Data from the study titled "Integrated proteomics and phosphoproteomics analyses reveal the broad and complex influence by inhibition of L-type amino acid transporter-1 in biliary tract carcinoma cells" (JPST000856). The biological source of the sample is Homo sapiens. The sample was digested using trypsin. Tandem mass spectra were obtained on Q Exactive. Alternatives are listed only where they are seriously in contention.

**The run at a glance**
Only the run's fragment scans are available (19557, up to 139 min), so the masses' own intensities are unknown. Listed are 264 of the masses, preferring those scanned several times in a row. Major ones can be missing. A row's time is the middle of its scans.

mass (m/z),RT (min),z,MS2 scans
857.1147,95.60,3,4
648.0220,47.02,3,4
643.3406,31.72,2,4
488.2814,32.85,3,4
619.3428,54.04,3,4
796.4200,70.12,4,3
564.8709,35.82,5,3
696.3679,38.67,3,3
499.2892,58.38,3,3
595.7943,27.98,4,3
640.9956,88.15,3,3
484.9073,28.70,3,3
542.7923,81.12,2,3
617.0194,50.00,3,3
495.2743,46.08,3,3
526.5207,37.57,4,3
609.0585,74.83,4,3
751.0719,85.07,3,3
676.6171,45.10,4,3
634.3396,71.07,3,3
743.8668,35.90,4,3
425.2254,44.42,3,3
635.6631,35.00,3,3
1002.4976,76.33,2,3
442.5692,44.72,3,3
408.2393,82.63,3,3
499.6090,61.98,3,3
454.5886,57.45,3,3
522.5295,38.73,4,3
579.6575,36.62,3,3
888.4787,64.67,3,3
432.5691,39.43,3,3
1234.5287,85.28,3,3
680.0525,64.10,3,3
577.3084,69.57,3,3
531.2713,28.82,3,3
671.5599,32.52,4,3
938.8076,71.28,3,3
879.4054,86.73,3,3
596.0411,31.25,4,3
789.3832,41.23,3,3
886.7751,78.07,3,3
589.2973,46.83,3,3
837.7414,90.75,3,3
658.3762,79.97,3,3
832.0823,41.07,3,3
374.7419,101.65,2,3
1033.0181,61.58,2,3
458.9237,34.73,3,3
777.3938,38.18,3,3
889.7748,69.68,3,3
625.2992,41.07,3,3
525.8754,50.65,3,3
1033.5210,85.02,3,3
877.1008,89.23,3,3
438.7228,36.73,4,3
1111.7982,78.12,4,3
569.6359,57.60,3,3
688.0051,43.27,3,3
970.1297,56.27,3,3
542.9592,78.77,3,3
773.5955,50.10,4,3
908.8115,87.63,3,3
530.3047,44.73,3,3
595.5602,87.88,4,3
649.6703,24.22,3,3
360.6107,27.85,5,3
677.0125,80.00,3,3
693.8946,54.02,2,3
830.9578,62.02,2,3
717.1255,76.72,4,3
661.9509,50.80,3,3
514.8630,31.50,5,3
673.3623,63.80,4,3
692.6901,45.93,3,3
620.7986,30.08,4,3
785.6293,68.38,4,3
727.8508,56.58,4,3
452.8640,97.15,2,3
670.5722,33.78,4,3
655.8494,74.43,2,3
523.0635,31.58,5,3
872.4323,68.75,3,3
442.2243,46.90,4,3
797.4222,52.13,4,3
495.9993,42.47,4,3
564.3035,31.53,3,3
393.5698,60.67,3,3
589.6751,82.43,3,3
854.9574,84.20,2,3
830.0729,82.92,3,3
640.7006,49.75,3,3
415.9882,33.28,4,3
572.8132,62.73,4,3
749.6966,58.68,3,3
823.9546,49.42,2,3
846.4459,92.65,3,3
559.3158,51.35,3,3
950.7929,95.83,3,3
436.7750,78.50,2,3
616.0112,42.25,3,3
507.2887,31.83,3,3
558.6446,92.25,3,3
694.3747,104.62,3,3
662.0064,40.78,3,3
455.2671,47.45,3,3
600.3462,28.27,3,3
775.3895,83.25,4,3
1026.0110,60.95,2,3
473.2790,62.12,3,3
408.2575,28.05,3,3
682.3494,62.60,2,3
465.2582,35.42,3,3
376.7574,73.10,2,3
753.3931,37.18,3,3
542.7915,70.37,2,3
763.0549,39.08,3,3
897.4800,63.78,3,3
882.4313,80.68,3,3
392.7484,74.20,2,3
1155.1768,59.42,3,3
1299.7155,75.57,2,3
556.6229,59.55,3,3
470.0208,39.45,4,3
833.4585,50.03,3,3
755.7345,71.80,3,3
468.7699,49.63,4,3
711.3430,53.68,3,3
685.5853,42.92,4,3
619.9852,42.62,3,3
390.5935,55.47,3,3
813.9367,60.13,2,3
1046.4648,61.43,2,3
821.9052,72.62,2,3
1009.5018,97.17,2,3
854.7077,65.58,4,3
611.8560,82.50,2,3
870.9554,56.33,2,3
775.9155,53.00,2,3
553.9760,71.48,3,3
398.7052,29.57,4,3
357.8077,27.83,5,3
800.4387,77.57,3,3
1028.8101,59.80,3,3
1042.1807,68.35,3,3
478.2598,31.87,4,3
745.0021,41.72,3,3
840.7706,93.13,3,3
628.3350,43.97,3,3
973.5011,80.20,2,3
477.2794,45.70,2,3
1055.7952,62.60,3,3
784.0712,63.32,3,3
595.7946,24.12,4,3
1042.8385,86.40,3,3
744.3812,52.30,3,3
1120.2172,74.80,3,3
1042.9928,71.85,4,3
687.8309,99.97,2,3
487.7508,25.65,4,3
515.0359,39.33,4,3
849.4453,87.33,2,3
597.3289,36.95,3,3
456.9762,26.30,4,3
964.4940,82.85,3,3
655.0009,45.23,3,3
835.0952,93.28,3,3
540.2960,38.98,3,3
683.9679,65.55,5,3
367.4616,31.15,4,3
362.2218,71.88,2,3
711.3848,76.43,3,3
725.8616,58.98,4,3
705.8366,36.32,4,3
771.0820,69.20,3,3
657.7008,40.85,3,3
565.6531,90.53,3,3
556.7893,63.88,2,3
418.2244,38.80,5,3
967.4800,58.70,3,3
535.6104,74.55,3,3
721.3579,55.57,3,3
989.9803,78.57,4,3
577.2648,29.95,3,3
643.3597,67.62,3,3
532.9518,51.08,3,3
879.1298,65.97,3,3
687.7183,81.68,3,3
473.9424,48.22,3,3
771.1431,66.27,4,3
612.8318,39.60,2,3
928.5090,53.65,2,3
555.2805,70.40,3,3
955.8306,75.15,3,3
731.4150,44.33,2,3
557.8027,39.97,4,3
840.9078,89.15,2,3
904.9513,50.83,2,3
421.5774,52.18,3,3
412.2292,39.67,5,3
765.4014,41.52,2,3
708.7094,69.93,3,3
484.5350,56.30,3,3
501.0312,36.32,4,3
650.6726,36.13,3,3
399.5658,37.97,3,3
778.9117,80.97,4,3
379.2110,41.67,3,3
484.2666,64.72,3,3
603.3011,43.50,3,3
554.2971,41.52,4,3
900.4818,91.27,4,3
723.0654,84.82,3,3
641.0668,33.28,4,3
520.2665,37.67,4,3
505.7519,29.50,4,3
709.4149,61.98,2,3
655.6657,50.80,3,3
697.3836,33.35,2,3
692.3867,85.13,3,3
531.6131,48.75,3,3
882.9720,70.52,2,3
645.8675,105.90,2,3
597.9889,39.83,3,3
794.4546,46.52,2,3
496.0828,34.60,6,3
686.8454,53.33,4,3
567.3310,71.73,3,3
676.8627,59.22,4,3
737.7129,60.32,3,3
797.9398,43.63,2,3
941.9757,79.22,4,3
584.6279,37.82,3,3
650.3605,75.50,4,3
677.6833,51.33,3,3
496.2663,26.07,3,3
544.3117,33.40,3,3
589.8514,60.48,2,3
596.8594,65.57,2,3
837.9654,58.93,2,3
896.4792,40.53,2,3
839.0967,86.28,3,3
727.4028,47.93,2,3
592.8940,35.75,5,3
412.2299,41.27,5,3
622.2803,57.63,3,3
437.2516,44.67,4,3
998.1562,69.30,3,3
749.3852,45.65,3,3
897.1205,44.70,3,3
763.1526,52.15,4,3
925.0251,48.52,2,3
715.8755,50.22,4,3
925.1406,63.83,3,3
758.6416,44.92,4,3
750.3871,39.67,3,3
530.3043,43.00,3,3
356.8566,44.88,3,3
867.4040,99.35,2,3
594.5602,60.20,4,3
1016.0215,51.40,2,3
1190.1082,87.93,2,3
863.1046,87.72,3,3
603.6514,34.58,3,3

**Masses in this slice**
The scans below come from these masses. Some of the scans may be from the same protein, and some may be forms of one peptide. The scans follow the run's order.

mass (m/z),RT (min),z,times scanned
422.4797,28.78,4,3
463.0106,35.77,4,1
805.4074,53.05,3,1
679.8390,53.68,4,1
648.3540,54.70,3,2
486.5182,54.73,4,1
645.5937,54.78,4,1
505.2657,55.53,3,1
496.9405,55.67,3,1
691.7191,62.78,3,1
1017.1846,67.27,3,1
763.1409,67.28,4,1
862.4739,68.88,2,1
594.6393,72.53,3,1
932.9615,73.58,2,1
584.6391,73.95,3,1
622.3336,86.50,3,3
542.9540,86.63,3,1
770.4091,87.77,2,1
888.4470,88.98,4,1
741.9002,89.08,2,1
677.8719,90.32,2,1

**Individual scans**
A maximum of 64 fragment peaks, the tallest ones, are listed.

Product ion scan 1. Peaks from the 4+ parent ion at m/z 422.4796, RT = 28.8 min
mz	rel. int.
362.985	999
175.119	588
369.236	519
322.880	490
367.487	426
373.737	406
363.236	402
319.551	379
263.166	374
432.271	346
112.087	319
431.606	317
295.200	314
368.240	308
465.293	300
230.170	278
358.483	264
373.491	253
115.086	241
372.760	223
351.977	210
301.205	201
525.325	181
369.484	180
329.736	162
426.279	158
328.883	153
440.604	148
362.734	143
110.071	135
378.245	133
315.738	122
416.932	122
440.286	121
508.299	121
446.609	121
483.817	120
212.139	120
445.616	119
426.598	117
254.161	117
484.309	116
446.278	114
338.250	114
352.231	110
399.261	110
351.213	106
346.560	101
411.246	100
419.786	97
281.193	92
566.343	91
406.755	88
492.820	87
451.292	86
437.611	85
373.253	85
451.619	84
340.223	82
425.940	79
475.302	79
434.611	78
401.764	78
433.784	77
Best candidate: not identified

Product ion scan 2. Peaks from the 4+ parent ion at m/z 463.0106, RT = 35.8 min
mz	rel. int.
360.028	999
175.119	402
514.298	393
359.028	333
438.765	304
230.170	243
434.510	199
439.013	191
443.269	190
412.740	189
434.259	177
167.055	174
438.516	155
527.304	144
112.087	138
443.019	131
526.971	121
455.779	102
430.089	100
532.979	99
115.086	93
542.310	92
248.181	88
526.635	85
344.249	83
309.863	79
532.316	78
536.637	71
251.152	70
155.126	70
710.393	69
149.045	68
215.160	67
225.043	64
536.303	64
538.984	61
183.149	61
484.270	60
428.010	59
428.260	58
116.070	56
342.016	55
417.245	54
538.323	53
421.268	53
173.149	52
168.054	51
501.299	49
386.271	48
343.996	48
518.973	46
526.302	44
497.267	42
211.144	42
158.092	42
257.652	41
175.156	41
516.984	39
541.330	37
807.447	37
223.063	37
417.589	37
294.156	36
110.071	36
Best candidate: (tmt)-RDK(tmt)S(ph)PGRPLER (prob. 99%)
Assignments: y1+ at 175.119, y4+ at 514.298, prec-H3PO4++++ 13C at 438.765, whole tag at 230.170, prec-H3PO4++++ 13C2 at 439.013, y7++ at 412.740, prec-H3PO4++++ at 438.516, R-NH3 immonium at 112.087, b2++ at 251.152, y6-NH3+ at 710.393, b2-NH3+ at 484.270, y3+ at 417.245, b3-NH3++ at 421.268, b2+ at 501.299, b1+ at 386.271, y4-NH3+ at 497.267, y1-NH3+ at 158.092, y4++ at 257.652, b6-H3PO4++ at 541.330, y7-NH3+ at 807.447

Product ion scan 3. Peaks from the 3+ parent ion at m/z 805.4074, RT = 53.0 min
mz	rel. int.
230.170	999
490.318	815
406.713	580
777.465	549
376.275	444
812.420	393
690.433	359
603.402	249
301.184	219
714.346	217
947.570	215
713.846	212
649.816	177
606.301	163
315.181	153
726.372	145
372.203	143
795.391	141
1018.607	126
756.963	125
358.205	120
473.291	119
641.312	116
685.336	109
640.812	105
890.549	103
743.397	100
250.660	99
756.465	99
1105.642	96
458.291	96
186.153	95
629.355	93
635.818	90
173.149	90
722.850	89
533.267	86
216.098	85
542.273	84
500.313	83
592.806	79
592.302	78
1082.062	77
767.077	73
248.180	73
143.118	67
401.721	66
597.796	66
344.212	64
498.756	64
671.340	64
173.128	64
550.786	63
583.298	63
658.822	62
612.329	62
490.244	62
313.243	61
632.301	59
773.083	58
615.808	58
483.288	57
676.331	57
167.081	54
Best candidate: (tmt)-NRENS(ph)PSSQSAGLSSINK(tmt) (prob. 99%)
Assignments: whole tag at 230.170, y2+ at 490.318, b5-H3PO4++ at 406.713, y5+ at 777.465, y1+ at 376.275, b5-H3PO4+ at 812.420, y4+ at 690.433, y3+ at 603.402, b12-H3PO4++ 13C at 714.346, y7+ at 947.570, b12-H3PO4++ at 713.846, b10-H3PO4++ at 649.816, b9-H3PO4++ at 606.301, b3++ at 315.181, b4-NH3+ at 726.372, b4++ at 372.203, y8+ at 1018.607, y2-NH3+ at 473.291, b11-H3PO4++ at 685.336, y6+ at 890.549, b4+ at 743.397, b2++ at 250.660, y9+ at 1105.642, b3+ at 629.355, int(SQ) at 216.098, b8-H3PO4++ at 542.273, b2+ at 500.313, b1+ at 344.212, b7-H3PO4++ at 498.756, b3-NH3+ at 612.329, b2-NH3+ at 483.288

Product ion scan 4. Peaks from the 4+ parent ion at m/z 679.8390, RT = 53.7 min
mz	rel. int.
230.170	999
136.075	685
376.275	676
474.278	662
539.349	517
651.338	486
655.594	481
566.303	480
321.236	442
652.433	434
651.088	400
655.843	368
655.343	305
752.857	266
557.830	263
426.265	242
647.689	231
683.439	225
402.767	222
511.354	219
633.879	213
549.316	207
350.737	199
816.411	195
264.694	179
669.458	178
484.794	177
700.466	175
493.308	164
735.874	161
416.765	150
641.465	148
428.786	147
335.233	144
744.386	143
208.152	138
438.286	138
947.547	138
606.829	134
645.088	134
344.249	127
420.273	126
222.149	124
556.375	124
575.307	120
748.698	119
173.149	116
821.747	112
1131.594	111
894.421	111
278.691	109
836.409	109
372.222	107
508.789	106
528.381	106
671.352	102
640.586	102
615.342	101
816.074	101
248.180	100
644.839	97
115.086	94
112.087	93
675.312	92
Best candidate: (tmt)-RGLLYDS(ph)DEEDEERPARK(tmt) (prob. 99%)
Assignments: whole tag at 230.170, Y immonium at 136.075, y1+ at 376.275, b6++ at 474.278, b3-NH3+ at 539.349, prec-H3PO4++++ 13C at 655.594, b8-H3PO4++ at 566.303, b4-NH3+ at 652.433, prec-H3PO4++++ 13C2 at 655.843, prec-H3PO4++++ at 655.343, b11-H3PO4++ at 752.857, y7++ at 557.830, b2-NH3+ at 426.265, y4-NH3+ at 683.439, y7-NH3++ at 549.316, y4++ at 350.737, b4+ at 669.458, y6-NH3++ at 484.794, y4+ at 700.466, y6++ at 493.308, y10-NH3++ at 735.874, b5++ at 416.765, a4+ at 641.465, y5++ at 428.786, b4++ at 335.233, y10++ at 744.386, b6+ at 947.547, y8-NH3++ at 606.829, y5-NH3++ at 420.273, b2++ at 222.149, b3+ at 556.375, b8-H3PO4+ at 1131.594, b3++ at 278.691, y12-H3PO4++ at 836.409, y7+++ at 372.222, b7-H3PO4++ at 508.789, a3+ at 528.381, y9-NH3++ at 671.352, y8++ at 615.342, R-NH3 immonium at 112.087

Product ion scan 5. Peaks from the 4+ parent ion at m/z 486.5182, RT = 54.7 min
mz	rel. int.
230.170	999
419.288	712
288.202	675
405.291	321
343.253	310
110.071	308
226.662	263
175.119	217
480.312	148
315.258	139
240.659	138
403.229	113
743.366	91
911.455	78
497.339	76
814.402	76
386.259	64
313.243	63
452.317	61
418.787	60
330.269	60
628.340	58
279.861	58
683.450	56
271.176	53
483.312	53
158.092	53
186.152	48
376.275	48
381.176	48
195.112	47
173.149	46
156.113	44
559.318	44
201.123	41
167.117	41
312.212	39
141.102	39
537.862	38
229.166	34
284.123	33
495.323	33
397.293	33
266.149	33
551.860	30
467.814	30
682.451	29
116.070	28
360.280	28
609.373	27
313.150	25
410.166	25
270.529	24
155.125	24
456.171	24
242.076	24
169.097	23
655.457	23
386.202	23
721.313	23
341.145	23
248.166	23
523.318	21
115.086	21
Best candidate: (tmt)-LHK(tmt)PPADS(ph)GVDLR (prob. 99%)
Assignments: whole tag at 230.170, b3++ at 419.288, y2+ at 288.202, b1+ at 343.253, H immonium at 110.071, y1+ at 175.119, b2+ at 480.312, a1+ at 315.258, b2++ at 240.659, y3+ at 403.229, y7-H3PO4+ at 743.366, y9-H3PO4+ at 911.455, y8-H3PO4+ at 814.402, a2+ at 452.317, y6-H3PO4+ at 628.340, b3+++ at 279.861, y2-NH3+ at 271.176, y1-NH3+ at 158.092, int(PPAD) at 381.176, int(PP) at 195.112, y5+ at 559.318, int(PP-CO) at 167.117, b4+++ at 312.212, int(PA-CO) at 141.102, int(PAD) at 284.123, int(HK(tmt)) at 495.323, int(PPA) at 266.149, b6++ at 551.860, b4++ at 467.814, b7++ at 609.373, int(PA) at 169.097, y3-NH3+ at 386.202

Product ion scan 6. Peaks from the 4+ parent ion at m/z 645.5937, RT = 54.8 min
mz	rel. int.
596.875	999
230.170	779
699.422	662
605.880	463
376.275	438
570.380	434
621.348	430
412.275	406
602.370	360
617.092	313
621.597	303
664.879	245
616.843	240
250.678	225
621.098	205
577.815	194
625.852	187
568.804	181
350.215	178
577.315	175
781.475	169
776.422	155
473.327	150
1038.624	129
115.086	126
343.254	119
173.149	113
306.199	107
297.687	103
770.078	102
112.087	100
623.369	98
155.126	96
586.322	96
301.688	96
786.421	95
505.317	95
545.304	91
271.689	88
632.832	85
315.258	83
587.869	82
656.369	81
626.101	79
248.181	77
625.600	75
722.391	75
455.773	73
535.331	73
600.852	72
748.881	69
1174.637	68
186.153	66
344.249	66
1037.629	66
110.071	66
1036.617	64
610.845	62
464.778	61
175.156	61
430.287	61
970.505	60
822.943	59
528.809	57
Best candidate: (tmt)-RRS(ph)LGEQDQMTLRPPEK(tmt) (prob. 99%)
Assignments: whole tag at 230.170, y4+ at 699.422, y1+ at 376.275, prec-H3PO4++++ 13C at 621.348, y3+ at 602.370, prec-H3PO4++++ 13C2 at 621.597, y9++ at 664.879, prec-H3PO4++++ at 621.098, b8-H3PO4++ 13C at 577.815, y4++ at 350.215, b8-H3PO4++ at 577.315, b3-H3PO4++ at 306.199, R-NH3 immonium at 112.087, y3++ at 301.688, y11++ at 786.421, y2+ at 505.317, b2++ at 271.689, y9-NH3++ at 656.369, y10++ at 722.391, b6-H3PO4++ at 455.773, y7++ at 535.331, y8++ at 600.852, y15-H3PO4++ at 970.505

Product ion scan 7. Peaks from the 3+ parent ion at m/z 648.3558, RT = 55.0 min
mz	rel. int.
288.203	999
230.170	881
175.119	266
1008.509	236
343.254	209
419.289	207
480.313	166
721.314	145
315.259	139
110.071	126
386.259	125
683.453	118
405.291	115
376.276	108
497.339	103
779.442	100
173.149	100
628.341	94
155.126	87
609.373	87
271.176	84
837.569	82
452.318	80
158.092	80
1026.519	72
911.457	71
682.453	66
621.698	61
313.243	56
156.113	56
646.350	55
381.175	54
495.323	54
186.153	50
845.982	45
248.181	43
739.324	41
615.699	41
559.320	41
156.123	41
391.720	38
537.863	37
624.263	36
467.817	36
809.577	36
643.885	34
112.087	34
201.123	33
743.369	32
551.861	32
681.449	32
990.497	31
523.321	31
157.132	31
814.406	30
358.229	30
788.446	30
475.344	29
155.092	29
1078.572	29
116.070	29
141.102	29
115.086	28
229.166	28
Same neutral mass as scan 5, at another charge and at about the same time. Recurring here: that scan's b2+, b3++, b4++, b6++, b7++, y1+, y2+ and y5+.
Best candidate: (tmt)-LHK(tmt)PPADS(ph)GVDLR (prob. 99%)
Assignments: y2+ at 288.203, whole tag at 230.170, y1+ at 175.119, y10-H3PO4+ at 1008.509, b1+ at 343.254, b3++ at 419.289, b2+ at 480.313, a1+ at 315.259, H immonium at 110.071, b11-H3PO4++ at 779.442, y6-H3PO4+ at 628.341, b7++ at 609.373, y2-NH3+ at 271.176, b3+ at 837.569, a2+ at 452.318, y1-NH3+ at 158.092, y9-H3PO4+ at 911.457, int(PPAD) at 381.175, int(HK(tmt)) at 495.323, prec-H3PO4+++ at 615.699, y5+ at 559.320, b4++ at 467.817, a3+ at 809.577, b8-H3PO4++ at 643.885, R-NH3 immonium at 112.087, y7-H3PO4+ at 743.369, b6++ at 551.861, y8-H3PO4+ at 814.406

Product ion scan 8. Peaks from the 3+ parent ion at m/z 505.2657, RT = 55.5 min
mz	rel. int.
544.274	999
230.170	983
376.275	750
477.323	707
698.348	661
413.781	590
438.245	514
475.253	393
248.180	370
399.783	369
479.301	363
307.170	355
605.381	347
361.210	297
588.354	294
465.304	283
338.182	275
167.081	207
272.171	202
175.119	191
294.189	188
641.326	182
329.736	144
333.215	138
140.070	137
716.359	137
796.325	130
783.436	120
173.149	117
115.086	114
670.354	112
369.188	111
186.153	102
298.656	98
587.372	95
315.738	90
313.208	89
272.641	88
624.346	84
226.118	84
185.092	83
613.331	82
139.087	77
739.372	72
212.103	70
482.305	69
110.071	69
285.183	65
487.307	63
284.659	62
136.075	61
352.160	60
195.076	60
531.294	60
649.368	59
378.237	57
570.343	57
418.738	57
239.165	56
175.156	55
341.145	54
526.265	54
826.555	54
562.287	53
Best candidate: (tmt)-MNS(ph)PGLQTK(tmt) (prob. 99%)
Assignments: b3-H3PO4+ at 544.274, whole tag at 230.170, y1+ at 376.275, y2+ at 477.323, b5-H3PO4+ at 698.348, b2+ at 475.253, y3+ at 605.381, b1+ at 361.210, y3-NH3+ at 588.354, y3-H2O++ at 294.189, b4-H3PO4+ at 641.326, a1+ at 333.215, b5+ at 796.325, y3-H2O+ at 587.372, y2++ at 239.165

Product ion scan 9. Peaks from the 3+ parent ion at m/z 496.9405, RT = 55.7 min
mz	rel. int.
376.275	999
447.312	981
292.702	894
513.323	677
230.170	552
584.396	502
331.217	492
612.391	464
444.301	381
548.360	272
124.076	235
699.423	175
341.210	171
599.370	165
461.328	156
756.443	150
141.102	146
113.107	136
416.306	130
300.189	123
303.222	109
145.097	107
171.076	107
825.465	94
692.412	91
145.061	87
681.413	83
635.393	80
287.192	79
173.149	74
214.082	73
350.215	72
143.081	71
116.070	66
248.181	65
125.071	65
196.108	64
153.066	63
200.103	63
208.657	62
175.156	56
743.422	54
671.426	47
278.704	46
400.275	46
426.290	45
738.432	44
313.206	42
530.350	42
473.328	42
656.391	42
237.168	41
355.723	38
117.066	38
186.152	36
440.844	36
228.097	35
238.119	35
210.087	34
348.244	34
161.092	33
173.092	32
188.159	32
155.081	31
Best candidate: (tmt)-TIS(ph)VSGSTAK(tmt) (prob. 98%)
Assignments: y1+ at 376.275, y2+ at 447.312, b3-H3PO4+ at 513.323, whole tag at 230.170, b1+ at 331.217, b4-H3PO4+ at 612.391, b2+ at 444.301, y3+ at 548.360, b5-H3PO4+ at 699.423, b6-H3PO4+ at 756.443, a2+ at 416.306, a1+ at 303.222, int(TA-CO) at 145.097, y5+ at 692.412, int(SG) at 145.061, y4+ at 635.393, b2-H2O+ at 426.290, y3-H2O+ at 530.350, int(SG-CO) at 117.066, int(TA) at 173.092, int(TA-H2O) at 155.081

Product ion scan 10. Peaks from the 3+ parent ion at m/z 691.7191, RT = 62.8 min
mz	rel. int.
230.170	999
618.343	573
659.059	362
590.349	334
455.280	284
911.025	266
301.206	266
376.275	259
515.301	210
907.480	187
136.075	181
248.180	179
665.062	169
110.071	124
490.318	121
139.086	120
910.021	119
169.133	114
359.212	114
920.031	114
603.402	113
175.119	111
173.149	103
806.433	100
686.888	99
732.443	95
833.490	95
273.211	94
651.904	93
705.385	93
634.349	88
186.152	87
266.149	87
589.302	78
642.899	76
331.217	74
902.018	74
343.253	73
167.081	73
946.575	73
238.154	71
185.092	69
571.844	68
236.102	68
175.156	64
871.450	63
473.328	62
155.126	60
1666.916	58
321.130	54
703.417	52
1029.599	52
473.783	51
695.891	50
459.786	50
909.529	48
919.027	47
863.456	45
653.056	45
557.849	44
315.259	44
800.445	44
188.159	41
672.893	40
Best candidate: (tmt)-ET(ph)EK(tmt)TLTELNK(tmt) (prob. 90%); (tmt)-ETEK(tmt)T(ph)LTELNK(tmt) (prob. 10%)
Assignments under the best match: whole tag at 230.170, prec-H3PO4+++ at 659.059, y1+ at 376.275, b5-H3PO4++ at 515.301, y2+ at 490.318, b1+ at 359.212, y3+ at 603.402, b8-H3PO4++ at 686.888, y4+ at 732.443, y5+ at 833.490, a1+ at 331.217, y6+ at 946.575, b6-H3PO4++ at 571.844, b5-H3PO4+ at 1029.599, b10-H3PO4++ at 800.445

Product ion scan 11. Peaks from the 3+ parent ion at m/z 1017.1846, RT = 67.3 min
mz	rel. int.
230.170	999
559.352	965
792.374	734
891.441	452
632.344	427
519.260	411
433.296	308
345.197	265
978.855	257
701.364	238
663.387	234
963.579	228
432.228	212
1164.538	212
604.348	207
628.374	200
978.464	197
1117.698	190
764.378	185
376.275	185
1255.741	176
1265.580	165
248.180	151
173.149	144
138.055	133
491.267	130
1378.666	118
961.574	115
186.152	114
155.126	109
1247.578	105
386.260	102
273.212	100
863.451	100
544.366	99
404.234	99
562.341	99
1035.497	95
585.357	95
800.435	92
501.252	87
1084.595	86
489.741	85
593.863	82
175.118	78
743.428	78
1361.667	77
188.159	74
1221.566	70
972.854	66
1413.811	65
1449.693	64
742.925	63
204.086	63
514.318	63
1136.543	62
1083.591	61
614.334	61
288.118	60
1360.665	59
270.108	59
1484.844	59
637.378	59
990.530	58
Best candidate: (tmt)-DSSLC(cam)VSGETLAAGTSS(ph)PK(tmt)TEGK(tmt) (prob. 98%)
Assignments: whole tag at 230.170, y6++ at 559.352, b5+ at 792.374, b6+ at 891.441, b4+ at 632.344, b3+ at 519.260, y2+ at 433.296, b1+ at 345.197, y4+ at 663.387, b2+ at 432.228, b9+ at 1164.538, a4+ at 604.348, y6+ at 1117.698, a5+ at 764.378, y1+ at 376.275, b10+ at 1265.580, a3+ at 491.267, b11+ at 1378.666, b10-H2O+ at 1247.578, a6+ at 863.451, a2+ at 404.234, y3+ at 562.341, b8+ at 1035.497, b3-H2O+ at 501.252, y7-H3PO4++ at 593.863, b11-H2O+ 13C at 1361.667, a9+ at 1136.543, b4-H2O+ at 614.334, int(GET) at 288.118, b11-H2O+ at 1360.665, int(GET-H2O) at 270.108, y8-H3PO4++ at 637.378

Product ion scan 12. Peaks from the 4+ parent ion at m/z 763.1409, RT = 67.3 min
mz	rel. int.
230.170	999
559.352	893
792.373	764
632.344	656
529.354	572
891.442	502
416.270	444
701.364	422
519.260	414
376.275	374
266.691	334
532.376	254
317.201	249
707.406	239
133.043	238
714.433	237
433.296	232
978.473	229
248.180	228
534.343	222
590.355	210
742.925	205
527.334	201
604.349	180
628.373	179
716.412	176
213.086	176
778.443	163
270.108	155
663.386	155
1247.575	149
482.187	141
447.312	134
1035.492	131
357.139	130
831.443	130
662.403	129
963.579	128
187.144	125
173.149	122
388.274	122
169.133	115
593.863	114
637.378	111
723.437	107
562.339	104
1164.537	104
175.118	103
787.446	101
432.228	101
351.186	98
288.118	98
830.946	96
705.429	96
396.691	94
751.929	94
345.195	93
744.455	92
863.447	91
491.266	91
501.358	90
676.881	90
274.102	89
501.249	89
Same neutral mass as scan 11, at another charge and at about the same time. Recurring here: that scan's b6+, b8+, b9+, y1+, y2+, y3+, y4+ and y6++.
Best candidate: (tmt)-DSSLC(cam)VSGETLAAGTSS(ph)PK(tmt)TEGK(tmt) (prob. 95%)
Assignments: whole tag at 230.170, y6++ at 559.352, b5+ at 792.373, b4+ at 632.344, b6+ at 891.442, y2-NH3+ at 416.270, b3+ at 519.260, y1+ at 376.275, a1+ at 317.201, C(cam) immonium at 133.043, y2+ at 433.296, b7+ at 978.473, a4+ at 604.349, y10-H3PO4++ at 716.412, int(GET-H2O) at 270.108, y4+ at 663.386, b10-H2O+ at 1247.575, b8+ at 1035.492, y7-H3PO4++ at 593.863, y8-H3PO4++ at 637.378, y3+ at 562.339, b9+ at 1164.537, y12-H3PO4++ at 787.446, b2+ at 432.228, int(GET) at 288.118, y11-H3PO4++ at 751.929, b1+ at 345.195, a6+ at 863.447, a3+ at 491.266, int(SGE) at 274.102, b3-H2O+ at 501.249

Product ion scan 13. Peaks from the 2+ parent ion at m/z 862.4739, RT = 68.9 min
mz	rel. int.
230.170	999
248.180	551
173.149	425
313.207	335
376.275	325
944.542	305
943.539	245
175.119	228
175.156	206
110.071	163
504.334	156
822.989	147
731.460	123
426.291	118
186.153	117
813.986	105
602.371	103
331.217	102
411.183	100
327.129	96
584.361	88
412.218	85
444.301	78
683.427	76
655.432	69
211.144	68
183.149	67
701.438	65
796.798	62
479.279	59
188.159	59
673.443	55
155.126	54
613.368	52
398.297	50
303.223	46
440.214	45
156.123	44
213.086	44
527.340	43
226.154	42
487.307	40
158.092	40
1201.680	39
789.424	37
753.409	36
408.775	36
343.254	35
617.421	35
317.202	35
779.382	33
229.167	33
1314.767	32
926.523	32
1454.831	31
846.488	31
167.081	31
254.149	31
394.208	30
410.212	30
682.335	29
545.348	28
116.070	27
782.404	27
Best candidate: (tmt)-TIT(ph)GVPDNIQK(tmt) (prob. 90%); (tmt)-T(ph)ITGVPDNIQK(tmt) (prob. 10%)
Assignments under the best match: whole tag at 230.170, y1+ at 376.275, y6+ at 943.539, y2+ at 504.334, y4+ at 731.460, b2-H2O+ at 426.291, b1+ at 331.217, int(PDN) at 327.129, b4-H3PO4+ at 584.361, b2+ at 444.301, b5-H3PO4+ at 683.427, a1+ at 303.223, int(PDNI) at 440.214, b3-H3PO4+ at 527.340, y2-NH3+ at 487.307, y3+ at 617.421, y5+ at 846.488, int(GVP) at 254.149, b4+ at 682.335

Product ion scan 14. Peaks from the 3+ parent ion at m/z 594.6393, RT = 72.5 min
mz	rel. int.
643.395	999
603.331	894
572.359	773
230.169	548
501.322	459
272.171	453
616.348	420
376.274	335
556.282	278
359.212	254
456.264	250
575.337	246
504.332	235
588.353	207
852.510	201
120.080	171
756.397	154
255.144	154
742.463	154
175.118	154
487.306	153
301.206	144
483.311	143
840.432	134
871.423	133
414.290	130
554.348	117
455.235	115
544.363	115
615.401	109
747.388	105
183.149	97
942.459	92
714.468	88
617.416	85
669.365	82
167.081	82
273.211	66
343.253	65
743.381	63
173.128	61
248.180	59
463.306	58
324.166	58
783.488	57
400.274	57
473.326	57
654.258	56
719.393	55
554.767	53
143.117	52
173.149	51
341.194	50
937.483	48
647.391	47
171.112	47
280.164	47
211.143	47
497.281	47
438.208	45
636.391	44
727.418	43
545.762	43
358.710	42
Best candidate: (tmt)-ALSAAVADSLTNS(ph)PR (prob. 99%)
Assignments: b5+ at 643.395, b4+ at 572.359, whole tag at 230.169, b3+ at 501.322, y2+ at 272.171, y5-H3PO4+ at 556.282, y7-H3PO4+ at 756.397, y2-NH3+ at 255.144, b6+ at 742.463, y1+ at 175.118, b1+ at 301.206, b3-H2O+ at 483.311, y8-H3PO4+ at 871.423, b2+ at 414.290, b4-H2O+ at 554.348, y4-H3PO4+ at 455.235, a4+ at 544.363, a5+ at 615.401, y9-H3PO4+ at 942.459, a6+ at 714.468, y6-H3PO4+ at 669.365, a1+ at 273.211, a3+ at 473.326, y5+ at 654.258, int(AV-CO) at 143.117, y3-H3PO4+ at 341.194, int(AV) at 171.112

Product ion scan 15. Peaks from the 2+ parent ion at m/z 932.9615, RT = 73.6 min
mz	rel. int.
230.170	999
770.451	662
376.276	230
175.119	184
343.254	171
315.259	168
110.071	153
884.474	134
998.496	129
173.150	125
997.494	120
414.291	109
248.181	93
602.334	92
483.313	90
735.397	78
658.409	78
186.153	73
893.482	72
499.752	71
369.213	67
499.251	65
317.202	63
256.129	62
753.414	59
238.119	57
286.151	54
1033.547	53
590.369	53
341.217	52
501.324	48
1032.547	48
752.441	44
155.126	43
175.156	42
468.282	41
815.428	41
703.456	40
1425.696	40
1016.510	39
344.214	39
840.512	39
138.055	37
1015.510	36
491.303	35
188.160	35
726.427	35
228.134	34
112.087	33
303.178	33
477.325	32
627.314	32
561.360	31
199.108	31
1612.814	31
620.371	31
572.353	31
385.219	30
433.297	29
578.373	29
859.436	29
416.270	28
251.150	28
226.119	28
Best candidate: (tmt)-IAS(ph)HDFDPTGLVQR (prob. 99%)
Assignments: whole tag at 230.170, y7+ at 770.451, y1+ at 175.119, b1+ at 343.254, a1+ at 315.259, H immonium at 110.071, b7-H3PO4+ 13C at 998.496, b7-H3PO4+ at 997.494, b2+ at 414.291, b3-H3PO4+ at 483.313, b5-H3PO4+ at 735.397, b7-H3PO4++ 13C at 499.752, int(PTGL) at 369.213, b7-H3PO4++ at 499.251, int(PTG) at 256.129, int(PTG-H2O) at 238.119, y2-NH3+ at 286.151, y9+ 13C at 1033.547, int(LVQ) at 341.217, y9+ at 1032.547, y7-H2O+ at 752.441, int(PTGLV) at 468.282, R-NH3 immonium at 112.087, y2+ at 303.178, b4-H3PO4+ at 620.371, y5+ at 572.353, y3-NH3+ at 385.219

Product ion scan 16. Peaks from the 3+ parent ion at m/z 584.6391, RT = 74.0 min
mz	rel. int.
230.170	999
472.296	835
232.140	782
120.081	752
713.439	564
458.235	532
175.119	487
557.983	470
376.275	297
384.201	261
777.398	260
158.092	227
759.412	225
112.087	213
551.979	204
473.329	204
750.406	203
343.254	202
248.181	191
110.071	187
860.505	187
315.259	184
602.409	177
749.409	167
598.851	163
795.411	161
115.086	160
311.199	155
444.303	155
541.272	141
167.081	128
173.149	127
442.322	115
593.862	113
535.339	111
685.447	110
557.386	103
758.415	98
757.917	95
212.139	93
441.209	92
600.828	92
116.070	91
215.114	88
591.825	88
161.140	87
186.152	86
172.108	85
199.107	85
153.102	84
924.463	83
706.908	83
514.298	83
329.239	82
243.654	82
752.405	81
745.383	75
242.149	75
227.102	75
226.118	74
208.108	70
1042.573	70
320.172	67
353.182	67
Best candidate: (tmt)-LELQFPRT(ph)PEGR (prob. 99%)
Assignments: whole tag at 230.170, b2+ at 472.296, y2+ at 232.140, F immonium at 120.081, b4+ at 713.439, y4+ at 458.235, y1+ at 175.119, y1-NH3+ at 158.092, R-NH3 immonium at 112.087, prec-H3PO4+++ at 551.979, b1+ at 343.254, b5+ at 860.505, a1+ at 315.259, b8-H3PO4++ at 598.851, a2+ at 444.303, y5-H3PO4+ at 541.272, a4+ at 685.447, a3+ at 557.386, y4-NH3+ at 441.209, y2-NH3+ at 215.114, y10-H3PO4++ at 591.825, int(PE-CO) at 199.107, int(LQ) at 242.149, int(PE) at 227.102

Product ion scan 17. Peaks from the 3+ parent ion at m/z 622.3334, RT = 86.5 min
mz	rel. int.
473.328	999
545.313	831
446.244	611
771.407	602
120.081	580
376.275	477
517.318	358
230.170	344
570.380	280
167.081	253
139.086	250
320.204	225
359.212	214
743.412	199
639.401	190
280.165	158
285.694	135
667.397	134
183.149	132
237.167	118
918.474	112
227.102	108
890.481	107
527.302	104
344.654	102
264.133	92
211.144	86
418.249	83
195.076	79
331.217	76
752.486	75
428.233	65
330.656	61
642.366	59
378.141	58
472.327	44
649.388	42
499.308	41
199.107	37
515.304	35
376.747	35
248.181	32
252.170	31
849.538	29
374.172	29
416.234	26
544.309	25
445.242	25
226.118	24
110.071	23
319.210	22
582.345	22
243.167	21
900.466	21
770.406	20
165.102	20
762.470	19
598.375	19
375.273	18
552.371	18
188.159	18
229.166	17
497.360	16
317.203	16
Best candidate: (tmt)-ESVPEFPLS(ph)PPK(tmt) (prob. 99%)
Assignments: y2+ at 473.328, b3+ at 545.313, b2+ at 446.244, b5+ at 771.407, F immonium at 120.081, y1+ at 376.275, a3+ at 517.318, whole tag at 230.170, y3+ at 570.380, y4-H3PO4++ at 320.204, b1+ at 359.212, a5+ at 743.412, y4-H3PO4+ at 639.401, y3++ at 285.694, int(PL-CO) at 183.149, y2++ at 237.167, b6+ at 918.474, int(PE) at 227.102, a6+ at 890.481, b3-H2O+ at 527.302, int(PL) at 211.144, a2+ at 418.249, a1+ at 331.217, y5-H3PO4+ at 752.486, b2-H2O+ at 428.233, b4+ at 642.366, int(PLS(ph)) at 378.141, int(PE-CO) at 199.107, y5-H3PO4++ at 376.747, y6-H3PO4+ at 849.538, int(PEF) at 374.172, b6-H2O+ at 900.466, y3-H2O+ at 552.371

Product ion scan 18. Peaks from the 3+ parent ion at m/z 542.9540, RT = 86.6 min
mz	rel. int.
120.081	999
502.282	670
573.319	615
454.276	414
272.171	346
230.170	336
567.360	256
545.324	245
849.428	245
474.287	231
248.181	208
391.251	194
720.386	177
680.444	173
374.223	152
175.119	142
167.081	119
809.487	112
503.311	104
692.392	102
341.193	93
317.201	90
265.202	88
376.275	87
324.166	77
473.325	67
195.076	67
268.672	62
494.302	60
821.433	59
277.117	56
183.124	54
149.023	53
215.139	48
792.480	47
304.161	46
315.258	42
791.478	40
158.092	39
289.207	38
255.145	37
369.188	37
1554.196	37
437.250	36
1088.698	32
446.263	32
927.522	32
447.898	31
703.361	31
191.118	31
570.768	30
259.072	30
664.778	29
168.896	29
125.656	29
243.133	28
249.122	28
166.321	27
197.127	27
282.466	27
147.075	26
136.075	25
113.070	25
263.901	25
Best candidate: (tmt)-SGQAFELILS(ph)PR (prob. 99%)
Assignments: F immonium at 120.081, b3+ at 502.282, b4+ at 573.319, y4-H3PO4+ at 454.276, y2+ at 272.171, whole tag at 230.170, y5-H3PO4+ at 567.360, a4+ at 545.324, b6+ at 849.428, a3+ at 474.287, b5+ at 720.386, y6-H3PO4+ at 680.444, b2+ at 374.223, y1+ at 175.119, y7-H3PO4+ at 809.487, a5+ at 692.392, y3-H3PO4+ at 341.193, b1+ at 317.201, y5-H2O++ at 324.166, a6+ at 821.433, int(FE) at 277.117, int(EL-CO) at 215.139, y1-NH3+ at 158.092, a1+ at 289.207, y2-NH3+ at 255.145, b5-NH3+ at 703.361, int(EL) at 243.133, int(FE-CO) at 249.122

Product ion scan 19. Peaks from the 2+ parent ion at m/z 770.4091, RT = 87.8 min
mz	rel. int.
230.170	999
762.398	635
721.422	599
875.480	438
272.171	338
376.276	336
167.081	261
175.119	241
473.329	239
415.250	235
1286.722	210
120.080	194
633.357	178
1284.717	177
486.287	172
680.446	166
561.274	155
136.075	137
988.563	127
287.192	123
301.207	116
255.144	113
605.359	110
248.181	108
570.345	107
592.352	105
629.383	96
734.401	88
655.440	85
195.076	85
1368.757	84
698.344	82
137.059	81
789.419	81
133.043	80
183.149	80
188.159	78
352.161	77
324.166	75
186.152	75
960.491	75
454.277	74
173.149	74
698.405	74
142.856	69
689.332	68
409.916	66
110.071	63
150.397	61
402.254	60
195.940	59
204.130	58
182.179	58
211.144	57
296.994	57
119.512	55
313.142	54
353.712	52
Compared with scan 18, the neutral mass is about 87.04 Da lighter. Shared peaks include that scan's y1+ and y2+. Moved by the same mass: scan 18's b2+ to 287.192 (b1+ here), b3+ to 415.250 (b2+ here), b4+ to 486.287 (b3+ here), b5+ to 633.357 (b4+ here), b6+ to 762.398 (b5+ here).
Best candidate: (tmt)-GQAFELILS(ph)PR (prob. 99%)
Assignments: whole tag at 230.170, b5+ at 762.398, prec-H3PO4++ at 721.422, b6+ at 875.480, y2+ at 272.171, y1+ at 175.119, b2+ at 415.250, F immonium at 120.080, b4+ at 633.357, b3+ at 486.287, y6-H3PO4+ at 680.446, b7+ at 988.563, b1+ at 287.192, y2-NH3+ at 255.144, a4+ at 605.359, a5+ at 734.401, y5-H2O++ at 324.166, y4-H3PO4+ at 454.277

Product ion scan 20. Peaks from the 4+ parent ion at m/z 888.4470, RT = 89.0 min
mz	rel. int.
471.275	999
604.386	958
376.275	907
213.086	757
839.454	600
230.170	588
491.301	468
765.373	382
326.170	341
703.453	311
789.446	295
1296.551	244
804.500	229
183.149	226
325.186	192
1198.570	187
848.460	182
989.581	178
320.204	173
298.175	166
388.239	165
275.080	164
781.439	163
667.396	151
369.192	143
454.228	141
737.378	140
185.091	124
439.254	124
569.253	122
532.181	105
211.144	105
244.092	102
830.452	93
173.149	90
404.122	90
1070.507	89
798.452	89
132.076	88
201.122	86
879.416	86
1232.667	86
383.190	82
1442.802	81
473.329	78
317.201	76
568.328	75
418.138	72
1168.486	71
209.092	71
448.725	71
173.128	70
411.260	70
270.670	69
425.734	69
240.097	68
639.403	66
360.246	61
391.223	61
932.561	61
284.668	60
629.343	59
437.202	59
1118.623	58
Best candidate: (tmt)-SAT(ph)PVNC(cam)EQPDILVSSTPINEGQTVLDK(tmt) (prob. 99%)
Assignments: b3-H3PO4+ at 471.275, y3+ at 604.386, y1+ at 376.275, int(PD) at 213.086, whole tag at 230.170, y2+ at 491.301, b5+ at 765.373, int(PDI) at 326.170, y4+ at 703.453, b9+ at 1296.551, y5+ at 804.500, int(PI-CO) at 183.149, int(PIN) at 325.186, b9-H3PO4+ at 1198.570, y7+ at 989.581, b2+ at 388.239, int(NC(cam)) at 275.080, b6-H3PO4+ at 781.439, b5-H3PO4+ at 667.396, int(QPDI) at 454.228, a5+ at 737.378, int(PD-CO) at 185.091, int(PDIL) at 439.254, b3+ at 569.253, int(NC(cam)EQ) at 532.181, int(PI) at 211.144, int(NE) at 244.092, int(NC(cam)E) at 404.122, b8-H3PO4+ at 1070.507, int(TV) at 201.122, b6+ at 879.416, y9+ at 1232.667, y11+ at 1442.802, b1+ at 317.201, b4-H3PO4+ at 568.328, int(C(cam)EQ) at 418.138, b8+ at 1168.486, int(TV-CO) at 173.128, a2+ at 360.246, y6+ at 932.561, y8+ at 1118.623

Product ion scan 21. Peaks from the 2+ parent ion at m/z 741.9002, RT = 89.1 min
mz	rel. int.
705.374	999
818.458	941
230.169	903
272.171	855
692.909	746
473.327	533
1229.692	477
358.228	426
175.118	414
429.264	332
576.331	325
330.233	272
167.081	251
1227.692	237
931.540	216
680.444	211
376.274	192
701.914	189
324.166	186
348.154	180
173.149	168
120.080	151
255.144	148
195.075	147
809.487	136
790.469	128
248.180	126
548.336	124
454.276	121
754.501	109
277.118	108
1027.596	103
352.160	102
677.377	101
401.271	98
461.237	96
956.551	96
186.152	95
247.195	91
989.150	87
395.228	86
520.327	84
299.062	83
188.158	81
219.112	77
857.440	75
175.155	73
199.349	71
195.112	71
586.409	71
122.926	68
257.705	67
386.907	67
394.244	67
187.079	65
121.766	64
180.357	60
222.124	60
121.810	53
Compared with scan 19, the neutral mass is about 57.02 Da lighter. The peaks in common include scan 19's y1+ and y2+. Moved by the same mass: that scan's b2+ to 358.228 (b1+ here), b3+ to 429.264 (b2+ here), b4+ to 576.331 (b3+ here), b5+ to 705.374 (b4+ here), b6+ to 818.458 (b5+ here).
Best candidate: (tmt)-QAFELILS(ph)PR (prob. 99%)
Assignments: b4+ at 705.374, b5+ at 818.458, whole tag at 230.169, y2+ at 272.171, prec-H3PO4++ at 692.909, b1+ at 358.228, y1+ at 175.118, b2+ at 429.264, b3+ at 576.331, a1+ at 330.233, b6+ at 931.540, y6-H3PO4+ at 680.444, y5-H2O++ at 324.166, int(AFE) at 348.154, F immonium at 120.080, y2-NH3+ at 255.144, y7-H3PO4+ at 809.487, a5+ at 790.469, a3+ at 548.336, y4-H3PO4+ at 454.276, int(FE) at 277.118, b7-NH3+ at 1027.596, a4+ at 677.377, a2+ at 401.271, int(AFEL) at 461.237, y8-H3PO4+ at 956.551, int(AF) at 219.112

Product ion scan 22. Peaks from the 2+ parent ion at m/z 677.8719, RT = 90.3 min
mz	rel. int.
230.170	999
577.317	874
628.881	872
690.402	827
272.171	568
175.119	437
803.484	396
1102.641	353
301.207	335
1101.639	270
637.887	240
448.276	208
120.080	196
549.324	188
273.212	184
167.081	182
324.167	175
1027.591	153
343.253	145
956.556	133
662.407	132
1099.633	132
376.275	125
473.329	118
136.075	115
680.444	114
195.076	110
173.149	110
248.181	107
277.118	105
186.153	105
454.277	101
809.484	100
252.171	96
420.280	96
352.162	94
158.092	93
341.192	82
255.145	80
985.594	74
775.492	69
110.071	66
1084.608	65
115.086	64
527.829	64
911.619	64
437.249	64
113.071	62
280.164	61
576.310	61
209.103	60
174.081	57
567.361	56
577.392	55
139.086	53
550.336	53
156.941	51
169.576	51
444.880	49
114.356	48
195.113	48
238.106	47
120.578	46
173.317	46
Against scan 21, this peptide measures about 128.06 Da lighter. The peaks in common include that scan's y1+ and y2+. Shifted by that mass: scan 21's b2+ to 301.207 (b1+ here), b3+ to 448.276 (b2+ here), b4+ to 577.317 (b3+ here), b5+ to 690.402 (b4+ here), b6+ to 803.484 (b5+ here).
Best candidate: (tmt)-AFELILS(ph)PR (prob. 99%)
Assignments: whole tag at 230.170, b3+ at 577.317, prec-H3PO4++ at 628.881, b4+ at 690.402, y2+ at 272.171, y1+ at 175.119, b5+ at 803.484, b1+ at 301.207, b2+ at 448.276, F immonium at 120.080, a3+ at 549.324, a1+ at 273.212, y5-H2O++ at 324.167, y8-H3PO4+ at 956.556, a4+ at 662.407, y6-H3PO4+ at 680.444, int(FE) at 277.118, y4-H3PO4+ at 454.277, y7-H3PO4+ at 809.484, a2+ at 420.280, y1-NH3+ at 158.092, y3-H3PO4+ at 341.192, y2-NH3+ at 255.145, b7-H3PO4+ at 985.594, a5+ at 775.492, y5-H3PO4+ at 567.361

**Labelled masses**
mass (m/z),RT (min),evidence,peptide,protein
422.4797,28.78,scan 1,unlabelled,-
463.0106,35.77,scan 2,(tmt)-RDK(tmt)S(ph)PGRPLER,CIT
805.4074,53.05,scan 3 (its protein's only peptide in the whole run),(tmt)-NRENS(ph)PSSQSAGLSSINK(tmt),ZNF106 (rests on one peptide)
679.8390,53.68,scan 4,(tmt)-RGLLYDS(ph)DEEDEERPARK(tmt),MCM2
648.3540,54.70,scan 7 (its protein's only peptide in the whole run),(tmt)-LHK(tmt)PPADS(ph)GVDLR,SLC16A3 (rests on one peptide)
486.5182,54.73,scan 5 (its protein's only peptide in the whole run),(tmt)-LHK(tmt)PPADS(ph)GVDLR,SLC16A3 (rests on one peptide)
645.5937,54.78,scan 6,(tmt)-RRS(ph)LGEQDQMTLRPPEK(tmt),NES
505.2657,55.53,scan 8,(tmt)-MNS(ph)PGLQTK(tmt),CIT
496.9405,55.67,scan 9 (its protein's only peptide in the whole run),(tmt)-TIS(ph)VSGSTAK(tmt),DMXL2 (rests on one peptide)
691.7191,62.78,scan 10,(tmt)-ET(ph)EK(tmt)TLTELNK(tmt) (site uncertain),SNAP23
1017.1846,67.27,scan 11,(tmt)-DSSLC(cam)VSGETLAAGTSS(ph)PK(tmt)TEGK(tmt),TMF1
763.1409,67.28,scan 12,(tmt)-DSSLC(cam)VSGETLAAGTSS(ph)PK(tmt)TEGK(tmt),TMF1
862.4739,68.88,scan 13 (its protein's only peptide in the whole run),(tmt)-TIT(ph)GVPDNIQK(tmt) (site uncertain),NHSL1 (rests on one peptide)
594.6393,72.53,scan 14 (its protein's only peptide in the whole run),(tmt)-ALSAAVADSLTNS(ph)PR,GSE1 (rests on one peptide)
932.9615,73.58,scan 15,(tmt)-IAS(ph)HDFDPTGLVQR,a variant or close relative of ARHGEF12
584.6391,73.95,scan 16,(tmt)-LELQFPRT(ph)PEGR,NES
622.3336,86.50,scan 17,(tmt)-ESVPEFPLS(ph)PPK(tmt),STMN1
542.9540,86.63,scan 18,(tmt)-SGQAFELILS(ph)PR,STMN1
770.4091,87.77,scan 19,(tmt)-GQAFELILS(ph)PR,STMN1
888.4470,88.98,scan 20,(tmt)-SAT(ph)PVNC(cam)EQPDILVSSTPINEGQTVLDK(tmt),TMF1
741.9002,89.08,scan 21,(tmt)-QAFELILS(ph)PR,STMN1
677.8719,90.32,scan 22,(tmt)-AFELILS(ph)PR,STMN1

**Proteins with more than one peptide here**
- Scans 2 and 8: 2 peptides of Citron Rho-interacting kinase (CIT, O14578). These scans cover residues 1430-1438 and 1968-1978 of its 2027 residues.
- Scans 6 and 16: 2 peptides of Nestin (NES, P48681). These scans cover residues 331-342 and 766-782 of its 1621 residues.
- Scans 11, 12 and 20: 2 peptides of TATA element modulatory factor (TMF1, P82094). These scans cover residues 154-176 and 399-426 of its 1093 residues.
- Scans 17, 18, 19, 21 and 22: 5 peptides of Stathmin (STMN1, P16949). These scans cover residues 16-27 and 30-41 of its 149 residues.